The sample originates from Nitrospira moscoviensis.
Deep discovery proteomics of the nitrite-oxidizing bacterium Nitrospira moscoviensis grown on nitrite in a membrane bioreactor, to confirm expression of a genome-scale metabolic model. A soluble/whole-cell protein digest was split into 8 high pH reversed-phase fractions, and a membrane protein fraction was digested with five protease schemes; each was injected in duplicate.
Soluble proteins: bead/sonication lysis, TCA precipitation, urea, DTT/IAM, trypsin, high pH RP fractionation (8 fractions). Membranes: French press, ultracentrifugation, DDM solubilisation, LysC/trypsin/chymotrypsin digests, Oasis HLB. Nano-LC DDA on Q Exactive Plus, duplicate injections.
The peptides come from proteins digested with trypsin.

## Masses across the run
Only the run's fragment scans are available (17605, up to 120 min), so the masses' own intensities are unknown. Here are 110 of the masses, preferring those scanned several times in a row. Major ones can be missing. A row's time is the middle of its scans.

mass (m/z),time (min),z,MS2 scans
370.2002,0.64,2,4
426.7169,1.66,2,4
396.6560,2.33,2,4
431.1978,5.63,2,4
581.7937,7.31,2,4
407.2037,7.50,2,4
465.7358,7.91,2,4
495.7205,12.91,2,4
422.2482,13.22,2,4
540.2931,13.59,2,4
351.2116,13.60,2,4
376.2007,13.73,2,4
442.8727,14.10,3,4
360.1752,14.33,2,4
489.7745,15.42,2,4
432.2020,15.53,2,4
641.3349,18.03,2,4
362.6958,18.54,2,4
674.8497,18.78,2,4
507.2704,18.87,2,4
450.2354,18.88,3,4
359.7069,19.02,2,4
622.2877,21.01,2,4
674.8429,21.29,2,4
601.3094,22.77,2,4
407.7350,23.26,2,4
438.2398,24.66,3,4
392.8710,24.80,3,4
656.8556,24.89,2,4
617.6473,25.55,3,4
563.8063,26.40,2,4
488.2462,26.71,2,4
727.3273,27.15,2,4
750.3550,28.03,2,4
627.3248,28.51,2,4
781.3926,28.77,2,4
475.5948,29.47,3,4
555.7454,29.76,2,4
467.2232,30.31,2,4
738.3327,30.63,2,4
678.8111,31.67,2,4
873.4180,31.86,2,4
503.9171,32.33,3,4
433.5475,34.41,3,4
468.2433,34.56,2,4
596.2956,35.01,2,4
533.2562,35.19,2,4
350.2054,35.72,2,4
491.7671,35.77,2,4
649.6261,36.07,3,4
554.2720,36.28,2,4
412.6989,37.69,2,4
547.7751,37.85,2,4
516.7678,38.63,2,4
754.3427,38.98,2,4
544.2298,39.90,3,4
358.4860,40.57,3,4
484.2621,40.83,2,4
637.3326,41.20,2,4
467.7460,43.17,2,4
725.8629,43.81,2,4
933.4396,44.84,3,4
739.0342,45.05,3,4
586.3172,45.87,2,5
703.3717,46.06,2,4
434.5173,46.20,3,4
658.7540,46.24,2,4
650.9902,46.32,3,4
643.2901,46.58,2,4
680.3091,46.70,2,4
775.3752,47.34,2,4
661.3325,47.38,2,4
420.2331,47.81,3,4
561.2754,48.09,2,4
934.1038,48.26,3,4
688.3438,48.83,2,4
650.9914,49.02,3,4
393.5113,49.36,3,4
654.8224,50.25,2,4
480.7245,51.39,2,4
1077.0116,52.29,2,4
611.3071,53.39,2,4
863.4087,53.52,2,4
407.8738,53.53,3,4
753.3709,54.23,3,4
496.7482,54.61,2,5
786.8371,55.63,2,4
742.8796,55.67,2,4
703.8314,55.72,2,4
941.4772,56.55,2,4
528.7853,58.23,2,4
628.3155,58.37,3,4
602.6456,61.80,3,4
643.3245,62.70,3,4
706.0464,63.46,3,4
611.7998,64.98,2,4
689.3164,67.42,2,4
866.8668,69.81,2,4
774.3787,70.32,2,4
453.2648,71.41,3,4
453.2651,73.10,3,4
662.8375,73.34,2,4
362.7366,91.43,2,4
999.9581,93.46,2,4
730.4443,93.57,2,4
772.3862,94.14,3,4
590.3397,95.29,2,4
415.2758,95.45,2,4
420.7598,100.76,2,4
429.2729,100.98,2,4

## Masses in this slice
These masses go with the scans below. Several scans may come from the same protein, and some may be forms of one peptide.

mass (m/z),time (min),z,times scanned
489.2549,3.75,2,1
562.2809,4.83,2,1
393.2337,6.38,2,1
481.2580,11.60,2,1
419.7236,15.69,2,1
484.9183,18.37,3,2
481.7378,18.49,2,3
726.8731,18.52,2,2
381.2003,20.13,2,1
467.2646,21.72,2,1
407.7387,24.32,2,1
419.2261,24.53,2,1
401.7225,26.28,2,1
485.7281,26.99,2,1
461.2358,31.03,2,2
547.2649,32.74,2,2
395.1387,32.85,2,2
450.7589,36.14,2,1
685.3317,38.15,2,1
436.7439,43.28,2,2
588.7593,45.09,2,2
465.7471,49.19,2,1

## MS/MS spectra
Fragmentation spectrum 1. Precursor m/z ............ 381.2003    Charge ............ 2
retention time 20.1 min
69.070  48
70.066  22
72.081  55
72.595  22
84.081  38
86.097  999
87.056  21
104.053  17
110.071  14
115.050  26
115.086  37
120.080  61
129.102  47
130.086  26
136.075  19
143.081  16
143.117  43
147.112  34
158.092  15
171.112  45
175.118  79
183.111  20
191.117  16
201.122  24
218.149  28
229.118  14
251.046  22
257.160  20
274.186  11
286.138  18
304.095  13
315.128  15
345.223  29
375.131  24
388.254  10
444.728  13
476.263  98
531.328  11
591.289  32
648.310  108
Best candidate: IGDMAVR (confident, 99%)
What each peak is: 72.081 (immonium V), 86.097 (immonium L/I), 104.053 (immonium M), 143.117 (a2), 158.092 (y1-NH3), 171.112 (b2), 175.118 (y1), 257.160 (y2-NH3), 274.186 (y2), 286.138 (b3), 304.095 (int(GDM)), 345.223 (y3), 375.131 (int(GDMA)), 476.263 (y4), 591.289 (y5), 648.310 (y6)

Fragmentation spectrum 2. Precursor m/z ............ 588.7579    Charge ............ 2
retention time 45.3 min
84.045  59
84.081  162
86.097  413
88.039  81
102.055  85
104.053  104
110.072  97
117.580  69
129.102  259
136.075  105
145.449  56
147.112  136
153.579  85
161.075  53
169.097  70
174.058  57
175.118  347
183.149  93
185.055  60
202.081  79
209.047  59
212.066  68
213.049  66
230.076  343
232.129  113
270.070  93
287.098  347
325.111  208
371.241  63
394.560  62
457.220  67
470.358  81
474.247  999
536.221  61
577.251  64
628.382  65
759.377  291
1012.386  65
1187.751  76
Best candidate: DNGMGIDPAMR (confident, 99%)
What each peak is: 86.097 (immonium L/I), 88.039 (a1), 104.053 (immonium M), 169.097 (int(PA)), 175.118 (y1), 202.081 (a2), 212.066 (b2-H2O), 213.049 (b2-NH3), 230.076 (b2), 270.070 (b3-NH3), 287.098 (b3), 457.220 (y4-NH3), 474.247 (y4), 759.377 (y7)

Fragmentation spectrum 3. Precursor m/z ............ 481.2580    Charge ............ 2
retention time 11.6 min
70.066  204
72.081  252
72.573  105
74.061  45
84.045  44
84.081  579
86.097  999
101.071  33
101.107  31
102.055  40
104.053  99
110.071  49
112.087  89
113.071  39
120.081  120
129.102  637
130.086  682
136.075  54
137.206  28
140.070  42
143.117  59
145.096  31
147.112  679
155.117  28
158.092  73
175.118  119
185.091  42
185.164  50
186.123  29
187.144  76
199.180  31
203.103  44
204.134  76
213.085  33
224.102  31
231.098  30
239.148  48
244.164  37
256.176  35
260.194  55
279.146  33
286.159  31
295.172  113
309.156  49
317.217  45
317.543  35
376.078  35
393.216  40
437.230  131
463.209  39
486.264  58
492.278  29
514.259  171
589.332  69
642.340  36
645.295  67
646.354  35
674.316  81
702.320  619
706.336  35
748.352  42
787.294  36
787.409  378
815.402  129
Best candidate: VREEMGIK (confident, 99%)
What each peak is: 72.081 (immonium V), 84.045 (immonium E-H2O), 84.081 (immonium K-NH3), 86.097 (immonium L/I), 101.107 (immonium K), 102.055 (immonium E), 104.053 (immonium M), 112.087 (immonium R-NH3), 129.102 (y1-H2O), 130.086 (y1-NH3), 147.112 (y1), 239.148 (b2-NH3), 256.176 (b2), 260.194 (y2), 317.217 (y3), 486.264 (a4), 514.259 (b4), 645.295 (b5), 702.320 (b6), 706.336 (y6), 787.409 (a7), 815.402 (b7)

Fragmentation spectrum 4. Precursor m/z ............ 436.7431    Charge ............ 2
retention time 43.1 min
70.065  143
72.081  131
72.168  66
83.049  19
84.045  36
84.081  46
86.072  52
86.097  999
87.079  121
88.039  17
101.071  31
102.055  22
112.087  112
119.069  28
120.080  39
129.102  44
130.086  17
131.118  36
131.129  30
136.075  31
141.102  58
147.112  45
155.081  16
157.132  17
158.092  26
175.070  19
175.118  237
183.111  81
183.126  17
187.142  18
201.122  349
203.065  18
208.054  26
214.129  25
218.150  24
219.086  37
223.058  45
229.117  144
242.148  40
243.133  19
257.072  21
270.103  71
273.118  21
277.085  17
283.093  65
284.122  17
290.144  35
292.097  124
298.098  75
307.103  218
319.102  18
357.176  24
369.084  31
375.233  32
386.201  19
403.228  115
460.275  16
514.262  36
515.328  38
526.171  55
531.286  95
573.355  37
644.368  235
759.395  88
Best candidate: LDLQLDR (confident, 99%)
What each peak is: 84.045 (immonium Q-NH3), 86.097 (immonium L/I), 88.039 (immonium D), 101.071 (immonium Q), 112.087 (immonium R-NH3), 158.092 (y1-NH3), 175.118 (y1), 201.122 (a2), 229.117 (b2), 242.148 (int(LQ)), 273.118 (y2-NH3), 290.144 (y2), 357.176 (int(DLQ)), 386.201 (y3-NH3), 403.228 (y3), 514.262 (y4-NH3), 531.286 (y4), 644.368 (y5), 759.395 (y6)

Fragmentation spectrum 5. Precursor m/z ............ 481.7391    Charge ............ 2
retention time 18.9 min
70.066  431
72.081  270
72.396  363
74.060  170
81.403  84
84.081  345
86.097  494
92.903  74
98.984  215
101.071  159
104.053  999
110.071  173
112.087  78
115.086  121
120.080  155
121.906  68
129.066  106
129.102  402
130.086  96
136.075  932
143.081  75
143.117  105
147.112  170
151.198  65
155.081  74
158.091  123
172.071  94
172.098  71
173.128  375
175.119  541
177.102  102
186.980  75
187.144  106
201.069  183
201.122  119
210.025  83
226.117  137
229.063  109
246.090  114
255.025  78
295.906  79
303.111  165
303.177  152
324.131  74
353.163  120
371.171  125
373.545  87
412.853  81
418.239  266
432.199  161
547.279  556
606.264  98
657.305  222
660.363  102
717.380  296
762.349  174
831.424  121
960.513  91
Best candidate: MNGIEATAR (confident, 99%)
What each peak is: 74.060 (immonium T), 86.097 (immonium L/I), 104.053 (immonium M), 112.087 (immonium R-NH3), 158.091 (y1-NH3), 175.119 (y1), 229.063 (b2-NH3), 246.090 (b2), 303.111 (b3), 418.239 (y4), 547.279 (y5), 660.363 (y6), 717.380 (y7), 831.424 (y8)

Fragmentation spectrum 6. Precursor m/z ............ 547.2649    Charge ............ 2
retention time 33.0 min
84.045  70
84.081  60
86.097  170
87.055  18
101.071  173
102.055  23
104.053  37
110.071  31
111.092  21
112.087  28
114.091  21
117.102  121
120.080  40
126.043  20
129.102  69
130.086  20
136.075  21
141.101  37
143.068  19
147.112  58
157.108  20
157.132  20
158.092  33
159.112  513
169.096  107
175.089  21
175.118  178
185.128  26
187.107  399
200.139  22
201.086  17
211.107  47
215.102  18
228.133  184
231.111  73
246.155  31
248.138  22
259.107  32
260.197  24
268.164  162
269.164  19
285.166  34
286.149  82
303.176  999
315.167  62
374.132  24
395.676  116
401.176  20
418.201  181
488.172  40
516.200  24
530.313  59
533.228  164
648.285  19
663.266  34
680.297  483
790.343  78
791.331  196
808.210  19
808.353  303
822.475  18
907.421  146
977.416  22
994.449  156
Best candidate: VSVQFDDQR (confident, 99%)
What each peak is: 84.045 (immonium Q-NH3), 101.071 (immonium Q), 112.087 (immonium R-NH3), 120.080 (immonium F), 157.108 (y1-H2O), 158.092 (y1-NH3), 159.112 (a2), 169.096 (b2-H2O), 175.118 (y1), 187.107 (b2), 200.139 (int(VQ-CO)), 228.133 (int(VQ)), 268.164 (b3-H2O), 285.166 (y2-H2O), 286.149 (y2-NH3), 303.176 (y2), 315.167 (int(SVQ)), 395.676 (y6-H2O²⁺), 401.176 (y3-NH3), 418.201 (y3), 516.200 (y4-NH3), 533.228 (y4), 663.266 (y5-NH3), 680.297 (y5), 790.343 (y6-H2O), 791.331 (y6-NH3), 808.353 (y6), 907.421 (y7), 994.449 (y8)

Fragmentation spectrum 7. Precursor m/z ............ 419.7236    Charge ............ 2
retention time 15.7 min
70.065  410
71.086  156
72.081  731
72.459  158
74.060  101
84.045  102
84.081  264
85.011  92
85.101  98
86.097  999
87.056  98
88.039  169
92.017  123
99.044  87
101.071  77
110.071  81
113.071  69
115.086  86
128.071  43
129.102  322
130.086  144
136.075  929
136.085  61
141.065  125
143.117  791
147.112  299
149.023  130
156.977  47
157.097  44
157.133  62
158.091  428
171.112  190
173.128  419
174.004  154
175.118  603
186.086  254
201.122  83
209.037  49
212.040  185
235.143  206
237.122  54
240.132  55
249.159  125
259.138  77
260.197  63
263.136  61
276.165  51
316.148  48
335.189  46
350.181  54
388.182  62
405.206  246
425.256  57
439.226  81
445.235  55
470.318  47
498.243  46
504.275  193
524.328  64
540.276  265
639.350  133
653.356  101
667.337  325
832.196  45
Best candidate: NAITYTR (confident, 99%)
What each peak is: 74.060 (immonium T), 86.097 (immonium L/I), 87.056 (a1), 136.075 (immonium Y), 158.091 (a2), 175.118 (y1), 186.086 (b2), 259.138 (y2-NH3), 276.165 (y2), 439.226 (y3), 540.276 (y4), 653.356 (y5)

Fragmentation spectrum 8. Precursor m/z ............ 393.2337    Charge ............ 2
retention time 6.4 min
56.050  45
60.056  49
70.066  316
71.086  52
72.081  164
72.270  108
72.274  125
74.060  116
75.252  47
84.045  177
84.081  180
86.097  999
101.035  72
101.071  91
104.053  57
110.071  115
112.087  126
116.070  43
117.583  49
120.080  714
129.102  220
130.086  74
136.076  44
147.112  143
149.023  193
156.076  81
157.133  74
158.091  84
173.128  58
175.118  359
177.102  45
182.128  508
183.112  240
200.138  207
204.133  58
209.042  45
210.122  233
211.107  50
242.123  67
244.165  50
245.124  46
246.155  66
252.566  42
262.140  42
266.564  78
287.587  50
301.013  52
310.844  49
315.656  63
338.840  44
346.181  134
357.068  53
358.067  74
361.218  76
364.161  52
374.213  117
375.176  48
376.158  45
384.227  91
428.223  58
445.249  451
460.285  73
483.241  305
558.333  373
Best candidate: QVIAQAR (confident, 98%)
What each peak is: 72.081 (immonium V), 84.045 (immonium Q-NH3), 86.097 (immonium L/I), 101.071 (a1), 112.087 (immonium R-NH3), 158.091 (y1-NH3), 175.118 (y1), 200.138 (a2), 210.122 (b2-H2O), 211.107 (b2-NH3), 246.155 (y2), 374.213 (y3), 384.227 (precursor-H2O²⁺), 428.223 (y4-NH3), 445.249 (y4), 558.333 (y5)

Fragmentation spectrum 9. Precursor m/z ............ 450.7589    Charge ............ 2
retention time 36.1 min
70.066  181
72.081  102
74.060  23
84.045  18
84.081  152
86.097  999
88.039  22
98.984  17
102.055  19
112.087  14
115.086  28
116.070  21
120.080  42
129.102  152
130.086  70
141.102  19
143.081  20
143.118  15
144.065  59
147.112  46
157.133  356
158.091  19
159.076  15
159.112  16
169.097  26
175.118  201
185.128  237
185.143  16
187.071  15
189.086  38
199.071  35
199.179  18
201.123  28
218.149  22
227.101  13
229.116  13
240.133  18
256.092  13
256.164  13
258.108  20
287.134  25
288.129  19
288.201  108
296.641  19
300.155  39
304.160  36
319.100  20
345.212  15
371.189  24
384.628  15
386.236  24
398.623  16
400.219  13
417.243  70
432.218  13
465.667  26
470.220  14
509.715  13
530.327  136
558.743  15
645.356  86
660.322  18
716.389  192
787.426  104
Best candidate: LAADIIER (confident, 99%)
What each peak is: 84.045 (immonium E-H2O), 86.097 (immonium L/I), 88.039 (immonium D), 102.055 (immonium E), 112.087 (immonium R-NH3), 115.086 (int(AA-CO)), 143.081 (int(AA)), 157.133 (a2), 158.091 (y1-NH3), 159.076 (int(AD-CO)), 175.118 (y1), 185.128 (b2), 187.071 (int(AD)), 201.123 (int(DI-CO)), 229.116 (int(DI)), 256.164 (b3), 258.108 (int(AAD)), 287.134 (y2-NH3), 300.155 (int(ADI)), 304.160 (y2), 371.189 (b4), 400.219 (y3-NH3), 417.243 (y3), 530.327 (y4), 645.356 (y5), 716.389 (y6), 787.426 (y7)

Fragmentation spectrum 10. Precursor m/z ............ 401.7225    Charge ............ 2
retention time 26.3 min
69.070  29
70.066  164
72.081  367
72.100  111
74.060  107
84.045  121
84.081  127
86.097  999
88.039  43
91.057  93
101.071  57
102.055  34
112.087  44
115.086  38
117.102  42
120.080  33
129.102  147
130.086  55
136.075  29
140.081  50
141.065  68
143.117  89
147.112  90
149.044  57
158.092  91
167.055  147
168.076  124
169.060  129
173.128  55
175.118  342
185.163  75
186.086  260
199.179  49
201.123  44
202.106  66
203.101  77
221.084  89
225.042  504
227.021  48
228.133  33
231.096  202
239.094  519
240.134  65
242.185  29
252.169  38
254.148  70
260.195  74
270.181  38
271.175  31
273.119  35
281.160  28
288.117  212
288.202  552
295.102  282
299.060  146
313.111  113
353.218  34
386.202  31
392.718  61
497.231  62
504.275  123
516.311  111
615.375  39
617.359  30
Best candidate: QGITDLR (tentative, 60%)
What each peak is: 74.060 (immonium T), 84.045 (immonium Q-NH3), 86.097 (immonium L/I), 88.039 (immonium D), 101.071 (a1), 112.087 (immonium R-NH3), 158.092 (a2), 168.076 (b2-H2O), 169.060 (b2-NH3), 175.118 (y1), 186.086 (b2), 271.175 (a3), 281.160 (b3-H2O), 288.202 (y2), 386.202 (y3-NH3), 392.718 (precursor-H2O²⁺), 497.231 (b5-H2O), 504.275 (y4), 617.359 (y5)

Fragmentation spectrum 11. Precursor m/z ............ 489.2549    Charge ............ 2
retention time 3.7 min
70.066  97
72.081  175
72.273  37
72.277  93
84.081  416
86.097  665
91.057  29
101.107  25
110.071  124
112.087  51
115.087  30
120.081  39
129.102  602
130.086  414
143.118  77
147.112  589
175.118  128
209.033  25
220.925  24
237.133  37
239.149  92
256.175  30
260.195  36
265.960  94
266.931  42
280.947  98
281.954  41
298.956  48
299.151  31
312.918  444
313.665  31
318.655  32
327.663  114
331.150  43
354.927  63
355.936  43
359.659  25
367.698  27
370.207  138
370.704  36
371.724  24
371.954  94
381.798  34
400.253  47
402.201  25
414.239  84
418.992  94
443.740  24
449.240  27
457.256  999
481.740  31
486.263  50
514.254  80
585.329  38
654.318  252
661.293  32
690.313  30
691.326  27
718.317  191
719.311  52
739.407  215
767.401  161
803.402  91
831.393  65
Compared with scan 3, the neutral mass is about 15.99 Da heavier. Recurring here: scan 3's b2, b4, y1 and y2. Moved by the same mass: that scan's b5 to 661.293, b6 to 718.317, b7 to 831.393.
Best candidate: VREEM[Oxidation]GIK (confident, 99%)
What each peak is: 72.081 (immonium V), 84.081 (immonium K-NH3), 86.097 (immonium L/I), 101.107 (immonium K), 112.087 (immonium R-NH3), 129.102 (y1-H2O), 130.086 (y1-NH3), 147.112 (y1), 239.149 (b2-NH3), 256.175 (b2), 260.195 (y2), 331.150 (b5²⁺), 359.659 (b6²⁺), 400.253 (y4-CH4SO), 457.256 (precursor-CH4SO²⁺), 486.263 (a4), 514.254 (b4), 654.318 (b6-CH4SO), 661.293 (b5), 718.317 (b6), 767.401 (b7-CH4SO), 803.402 (a7), 831.393 (b7)

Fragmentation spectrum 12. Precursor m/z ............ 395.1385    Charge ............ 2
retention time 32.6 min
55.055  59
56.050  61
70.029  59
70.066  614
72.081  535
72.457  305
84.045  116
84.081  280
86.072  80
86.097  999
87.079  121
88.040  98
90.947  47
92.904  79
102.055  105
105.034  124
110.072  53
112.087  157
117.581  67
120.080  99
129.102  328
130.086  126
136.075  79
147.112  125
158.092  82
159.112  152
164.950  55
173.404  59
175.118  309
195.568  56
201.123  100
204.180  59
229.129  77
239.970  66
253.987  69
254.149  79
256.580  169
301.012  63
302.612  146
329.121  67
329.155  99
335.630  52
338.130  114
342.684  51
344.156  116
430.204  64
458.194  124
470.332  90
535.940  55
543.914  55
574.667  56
Best candidate: unknown

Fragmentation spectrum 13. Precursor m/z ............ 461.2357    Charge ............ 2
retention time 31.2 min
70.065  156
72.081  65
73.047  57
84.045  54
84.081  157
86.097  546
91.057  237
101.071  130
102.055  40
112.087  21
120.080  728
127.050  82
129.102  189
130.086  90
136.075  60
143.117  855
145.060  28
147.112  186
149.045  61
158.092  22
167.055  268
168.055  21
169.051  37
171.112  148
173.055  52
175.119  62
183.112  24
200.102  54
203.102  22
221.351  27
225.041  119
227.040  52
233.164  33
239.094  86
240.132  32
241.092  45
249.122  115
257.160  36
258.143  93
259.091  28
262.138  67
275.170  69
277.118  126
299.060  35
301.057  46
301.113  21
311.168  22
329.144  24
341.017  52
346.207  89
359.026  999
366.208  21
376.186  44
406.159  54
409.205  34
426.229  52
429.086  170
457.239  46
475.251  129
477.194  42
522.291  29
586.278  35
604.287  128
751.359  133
Best candidate: GLFEEAQK (confident, 99%)
What each peak is: 84.045 (immonium E-H2O), 84.081 (immonium K-NH3), 86.097 (immonium L/I), 101.071 (immonium Q), 102.055 (immonium E), 120.080 (immonium F), 129.102 (y1-H2O), 130.086 (y1-NH3), 143.117 (a2), 147.112 (y1), 171.112 (b2), 200.102 (int(AQ)), 249.122 (int(FE-CO)), 257.160 (y2-H2O), 258.143 (y2-NH3), 259.091 (int(EE)), 275.170 (y2), 277.118 (int(FE)), 329.144 (int(EAQ)), 346.207 (y3), 376.186 (y6²⁺), 406.159 (int(FEE)), 457.239 (y4-H2O), 475.251 (y4), 477.194 (int(FEEA)), 586.278 (y5-H2O), 604.287 (y5), 751.359 (y6)

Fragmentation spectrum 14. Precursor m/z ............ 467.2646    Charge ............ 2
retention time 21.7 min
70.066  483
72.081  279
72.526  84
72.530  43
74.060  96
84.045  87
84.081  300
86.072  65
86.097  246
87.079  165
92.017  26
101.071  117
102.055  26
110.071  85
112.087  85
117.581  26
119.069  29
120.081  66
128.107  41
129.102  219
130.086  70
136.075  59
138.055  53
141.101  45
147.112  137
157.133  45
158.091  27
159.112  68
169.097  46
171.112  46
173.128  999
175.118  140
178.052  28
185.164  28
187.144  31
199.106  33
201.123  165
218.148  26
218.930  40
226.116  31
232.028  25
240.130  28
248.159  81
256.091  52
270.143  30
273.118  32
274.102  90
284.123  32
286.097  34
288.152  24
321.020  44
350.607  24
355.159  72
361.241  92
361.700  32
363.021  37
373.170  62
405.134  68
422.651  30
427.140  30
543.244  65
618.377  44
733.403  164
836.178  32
Best candidate: TVDGTVLTK (confident, 99%)
What each peak is: 72.081 (immonium V), 74.060 (a1), 84.081 (immonium K-NH3), 86.097 (immonium L/I), 129.102 (y1-H2O), 130.086 (y1-NH3), 147.112 (y1), 173.128 (a2), 201.123 (b2), 248.159 (y2), 256.091 (int(DGT-H2O)), 274.102 (int(DGT)), 288.152 (a3), 355.159 (b4-H2O), 361.241 (y3), 373.170 (b4), 618.377 (y6), 733.403 (y7)

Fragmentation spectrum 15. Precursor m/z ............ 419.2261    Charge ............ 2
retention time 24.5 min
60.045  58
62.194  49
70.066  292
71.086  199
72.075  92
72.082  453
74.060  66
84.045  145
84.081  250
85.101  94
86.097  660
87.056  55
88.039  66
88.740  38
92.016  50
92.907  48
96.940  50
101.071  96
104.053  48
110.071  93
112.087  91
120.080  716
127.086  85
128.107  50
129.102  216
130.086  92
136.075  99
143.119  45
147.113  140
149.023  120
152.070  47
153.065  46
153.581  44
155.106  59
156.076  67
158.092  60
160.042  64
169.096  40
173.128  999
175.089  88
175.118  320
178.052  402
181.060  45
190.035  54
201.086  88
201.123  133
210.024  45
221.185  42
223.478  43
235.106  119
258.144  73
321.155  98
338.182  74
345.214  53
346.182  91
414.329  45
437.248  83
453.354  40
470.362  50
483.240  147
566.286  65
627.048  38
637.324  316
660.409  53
Best candidate: SIAEVYR (confident, 99%)
What each peak is: 60.045 (a1), 72.082 (immonium V), 84.045 (immonium E-H2O), 86.097 (immonium L/I), 112.087 (immonium R-NH3), 136.075 (immonium Y), 158.092 (y1-NH3), 173.128 (a2), 175.118 (y1), 201.123 (b2), 321.155 (y2-NH3), 338.182 (y2), 437.248 (y3), 566.286 (y4), 637.324 (y5)

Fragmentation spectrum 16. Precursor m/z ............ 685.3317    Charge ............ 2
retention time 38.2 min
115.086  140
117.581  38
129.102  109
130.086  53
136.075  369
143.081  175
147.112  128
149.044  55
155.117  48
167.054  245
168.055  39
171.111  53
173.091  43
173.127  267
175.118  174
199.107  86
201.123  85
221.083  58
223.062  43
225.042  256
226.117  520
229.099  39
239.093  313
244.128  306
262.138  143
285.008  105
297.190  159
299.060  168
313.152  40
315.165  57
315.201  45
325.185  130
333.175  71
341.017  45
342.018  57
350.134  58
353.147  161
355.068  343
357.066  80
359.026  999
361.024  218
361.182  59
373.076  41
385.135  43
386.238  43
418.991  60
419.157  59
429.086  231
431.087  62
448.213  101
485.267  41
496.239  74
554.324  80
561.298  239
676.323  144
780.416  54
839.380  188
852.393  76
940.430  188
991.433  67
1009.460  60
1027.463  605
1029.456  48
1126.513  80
Best candidate: AATVSTYDISGER (confident, 99%)
What each peak is: 115.086 (a2), 136.075 (immonium Y), 143.081 (b2), 175.118 (y1), 226.117 (b3-H2O), 244.128 (b3), 325.185 (b4-H2O), 361.182 (y3), 448.213 (y4), 561.298 (y5), 676.323 (y6), 839.380 (y7), 940.430 (y8), 1009.460 (y9-H2O), 1027.463 (y9)

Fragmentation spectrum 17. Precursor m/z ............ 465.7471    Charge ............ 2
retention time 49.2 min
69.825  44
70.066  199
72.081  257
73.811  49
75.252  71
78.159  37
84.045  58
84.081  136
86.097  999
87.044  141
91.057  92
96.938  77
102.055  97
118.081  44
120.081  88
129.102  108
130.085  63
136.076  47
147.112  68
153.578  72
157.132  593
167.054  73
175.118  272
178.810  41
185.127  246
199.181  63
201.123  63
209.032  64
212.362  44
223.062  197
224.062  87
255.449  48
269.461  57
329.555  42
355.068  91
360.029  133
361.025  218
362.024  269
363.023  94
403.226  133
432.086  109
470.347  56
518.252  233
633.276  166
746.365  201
Best candidate: ALLDDIDR (confident, 99%)
What each peak is: 86.097 (immonium L/I), 157.132 (a2), 175.118 (y1), 185.127 (b2), 403.226 (y3), 518.252 (y4), 633.276 (y5), 746.365 (y6)

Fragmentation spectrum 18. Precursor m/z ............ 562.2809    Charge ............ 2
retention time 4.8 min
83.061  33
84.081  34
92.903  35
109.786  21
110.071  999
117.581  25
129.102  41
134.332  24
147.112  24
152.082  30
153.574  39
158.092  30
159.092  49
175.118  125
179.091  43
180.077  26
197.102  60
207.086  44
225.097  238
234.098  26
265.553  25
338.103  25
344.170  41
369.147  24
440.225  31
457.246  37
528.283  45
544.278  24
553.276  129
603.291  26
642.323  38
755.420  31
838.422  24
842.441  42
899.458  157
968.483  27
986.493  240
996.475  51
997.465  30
Best candidate: HSGSLNAGPQR (confident, 99%)
What each peak is: 110.071 (immonium H), 158.092 (y1-NH3), 175.118 (y1), 197.102 (a2), 207.086 (b2-H2O), 225.097 (b2), 369.147 (b4), 440.225 (y4-NH3), 457.246 (y4), 528.283 (y5), 553.276 (precursor-H2O²⁺), 642.323 (y6), 842.441 (y8), 899.458 (y9), 968.483 (y10-H2O), 986.493 (y10)

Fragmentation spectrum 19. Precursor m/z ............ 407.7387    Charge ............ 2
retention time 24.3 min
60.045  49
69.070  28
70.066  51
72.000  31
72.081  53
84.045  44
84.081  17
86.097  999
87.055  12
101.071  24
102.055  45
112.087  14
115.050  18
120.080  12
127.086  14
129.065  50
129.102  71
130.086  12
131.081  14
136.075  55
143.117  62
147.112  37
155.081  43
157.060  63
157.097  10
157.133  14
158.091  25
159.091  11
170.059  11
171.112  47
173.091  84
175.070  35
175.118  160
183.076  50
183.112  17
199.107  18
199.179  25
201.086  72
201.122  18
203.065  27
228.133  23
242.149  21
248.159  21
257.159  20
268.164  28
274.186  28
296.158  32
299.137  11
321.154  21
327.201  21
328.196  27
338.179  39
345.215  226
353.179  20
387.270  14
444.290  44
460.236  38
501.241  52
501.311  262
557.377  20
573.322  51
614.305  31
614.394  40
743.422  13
Best candidate: EAIGVAVR (fairly confident, 90%)
What each peak is: 72.081 (immonium V), 84.045 (immonium E-H2O), 86.097 (immonium L/I), 102.055 (a1), 112.087 (immonium R-NH3), 129.102 (int(GV-CO)), 143.117 (int(IG-CO)), 157.097 (int(GV)), 158.091 (y1-NH3), 171.112 (int(IG)), 173.091 (a2), 175.118 (y1), 183.076 (b2-H2O), 201.086 (b2), 228.133 (int(GVA)), 257.159 (y2-NH3), 274.186 (y2), 296.158 (b3-H2O), 327.201 (int(GVAV)), 328.196 (y3-NH3), 353.179 (b4-H2O), 444.290 (y4), 501.311 (y5), 614.394 (y6)
Further peaks fit a co-eluting peptide: AGIIDPTK, 2+, precursor 407.74. Ions: 129.065 (b2), 147.112 (y1), 242.149 (b3), 248.159 (y2), 460.236 (y4), 573.322 (y5), 743.422 (y7)

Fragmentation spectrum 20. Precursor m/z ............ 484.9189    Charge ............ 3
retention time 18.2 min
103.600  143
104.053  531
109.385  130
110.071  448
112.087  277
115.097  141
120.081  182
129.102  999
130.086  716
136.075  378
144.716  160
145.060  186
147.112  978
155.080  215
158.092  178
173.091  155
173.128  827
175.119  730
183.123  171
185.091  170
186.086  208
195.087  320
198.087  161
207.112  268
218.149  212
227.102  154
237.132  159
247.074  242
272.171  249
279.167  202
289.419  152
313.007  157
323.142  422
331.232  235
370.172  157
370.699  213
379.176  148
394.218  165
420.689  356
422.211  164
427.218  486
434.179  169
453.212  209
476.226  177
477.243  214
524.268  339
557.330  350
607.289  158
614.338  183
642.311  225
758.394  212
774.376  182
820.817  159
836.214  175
Best candidate: GHQVTTAGSGPEALK (confident, 99%)
What each peak is: 110.071 (immonium H), 129.102 (y1-H2O), 130.086 (y1-NH3), 147.112 (y1), 195.087 (b2), 279.167 (y5²⁺), 323.142 (b3), 331.232 (y3), 370.699 (y8-H2O²⁺), 394.218 (a4), 422.211 (b4), 557.330 (y5), 607.289 (b6-NH3), 614.338 (y6), 758.394 (y8)

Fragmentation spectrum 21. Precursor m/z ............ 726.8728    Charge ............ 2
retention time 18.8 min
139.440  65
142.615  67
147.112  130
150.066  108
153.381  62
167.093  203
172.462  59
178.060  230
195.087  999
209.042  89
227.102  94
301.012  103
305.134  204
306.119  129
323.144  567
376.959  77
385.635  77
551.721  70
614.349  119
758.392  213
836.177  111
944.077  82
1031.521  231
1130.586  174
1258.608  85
The same neutral mass as scan 20, at another charge. Recurring here: scan 20's b2, b3, y1, y6 and y8.
Best candidate: GHQVTTAGSGPEALK (fairly confident, 90%)
What each peak is: 147.112 (y1), 167.093 (a2), 195.087 (b2), 227.102 (int(PE)), 305.134 (b3-H2O), 306.119 (b3-NH3), 323.144 (b3), 614.349 (y6), 758.392 (y8), 1031.521 (y11), 1130.586 (y12)

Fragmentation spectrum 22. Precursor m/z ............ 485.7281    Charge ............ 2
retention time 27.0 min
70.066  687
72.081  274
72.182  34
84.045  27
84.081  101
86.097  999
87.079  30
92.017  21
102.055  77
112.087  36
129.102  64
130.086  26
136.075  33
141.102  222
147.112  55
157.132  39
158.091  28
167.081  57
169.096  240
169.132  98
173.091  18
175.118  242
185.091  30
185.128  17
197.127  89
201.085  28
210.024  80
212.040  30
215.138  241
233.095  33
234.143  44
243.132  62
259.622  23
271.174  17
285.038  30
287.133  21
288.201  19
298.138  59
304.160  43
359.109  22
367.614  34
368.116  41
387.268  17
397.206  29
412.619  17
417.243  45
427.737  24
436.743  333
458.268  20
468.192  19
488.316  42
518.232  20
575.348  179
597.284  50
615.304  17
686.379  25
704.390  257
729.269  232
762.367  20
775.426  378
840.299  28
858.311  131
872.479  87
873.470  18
Best candidate: EMIAEYSK (fairly confident, 95%)
What each peak is: 84.045 (immonium E-H2O), 84.081 (immonium K-NH3), 86.097 (immonium L/I), 102.055 (a1), 129.102 (y1-H2O), 130.086 (y1-NH3), 136.075 (immonium Y), 147.112 (y1), 233.095 (a2), 234.143 (y2), 397.206 (y3), 597.284 (y5)
Further peaks fit a co-eluting peptide: VPAESTVLR, 2+, precursor 486.28. Ions: 175.118 (y1), 197.127 (b2), 288.201 (y2), 488.316 (y4), 575.348 (y5), 704.390 (y6), 775.426 (y7), 872.479 (y8)

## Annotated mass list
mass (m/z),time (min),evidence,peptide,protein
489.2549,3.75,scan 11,VREEM[Oxidation]GIK,forD
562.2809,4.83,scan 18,HSGSLNAGPQR,histidine kinase (A0A0K2GFN3)
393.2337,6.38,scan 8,QVIAQAR,gmhA
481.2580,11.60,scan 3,VREEMGIK,forD
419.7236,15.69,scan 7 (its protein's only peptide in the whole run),NAITYTR,Oxygen sensor histidine kinase NreB (A0A0K2GDQ6) (rests on one peptide)
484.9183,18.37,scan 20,GHQVTTAGSGPEALK,zraR
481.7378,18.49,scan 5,MNGIEATAR,histidine kinase (A0A0K2GFN3)
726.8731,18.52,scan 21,GHQVTTAGSGPEALK,zraR
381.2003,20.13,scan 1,IGDMAVR,murE
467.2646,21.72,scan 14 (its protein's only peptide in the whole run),TVDGTVLTK,DUF3592 domain-containing protein (A0A0K2G954) (rests on one peptide)
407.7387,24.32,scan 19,EAIGVAVR,murE
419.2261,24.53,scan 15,SIAEVYR,gmhA
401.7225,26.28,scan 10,QGITDLR (uncertain),"histidine kinase (A0A0K2GFN3), if the peptide is right"
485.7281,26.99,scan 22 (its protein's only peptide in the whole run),EMIAEYSK,Putative Outer membrane chaperone Skp (A0A0K2GG53) (rests on one peptide)
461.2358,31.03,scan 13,GLFEEAQK,zraR
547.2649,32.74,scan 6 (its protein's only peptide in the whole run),VSVQFDDQR,Uncharacterized protein (A0A0K2GF84) (rests on one peptide)
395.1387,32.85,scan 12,no label,-
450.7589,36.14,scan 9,LAADIIER,histidine kinase (A0A0K2GFN3)
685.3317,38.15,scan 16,AATVSTYDISGER,6-phosphogluconolactonase (A0A0K2GJN2)
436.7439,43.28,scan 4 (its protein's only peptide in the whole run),LDLQLDR,Uncharacterized protein (A0A0K2G7N8) (rests on one peptide)
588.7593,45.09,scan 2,DNGMGIDPAMR,histidine kinase (A0A0K2GJ87)
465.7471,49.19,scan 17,ALLDDIDR,histidine kinase (A0A0K2GFN3)

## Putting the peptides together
- Scans 1 and 19: 2 peptides of UDP-N-acetylmuramoyl-L-alanyl-D-glutamate--2,6-diaminopimelate ligase (murE, A0A0K2G7X0). These scans cover residues 20-26 and 448-455 of its 500 residues.
- Scans 5, 9, 17 and 18: 4 peptides of histidine kinase (NITMOv2_3271, A0A0K2GFN3). These scans cover residues 778-785, 1075-1082, 1479-1489 and 1560-1568 of its 1622 residues. Scan 10 may belong here too.
- Scans 8 and 15: 2 peptides of Phosphoheptose isomerase (gmhA, A0A088ND31). These scans cover residues 60-66 and 129-135 of its 229 residues.
- Scans 13, 20 and 21: 2 peptides of Transcriptional regulatory protein ZraR (zraR, A0A0K2GHG5). These scans cover residues 31-45 and 234-241 of its 459 residues.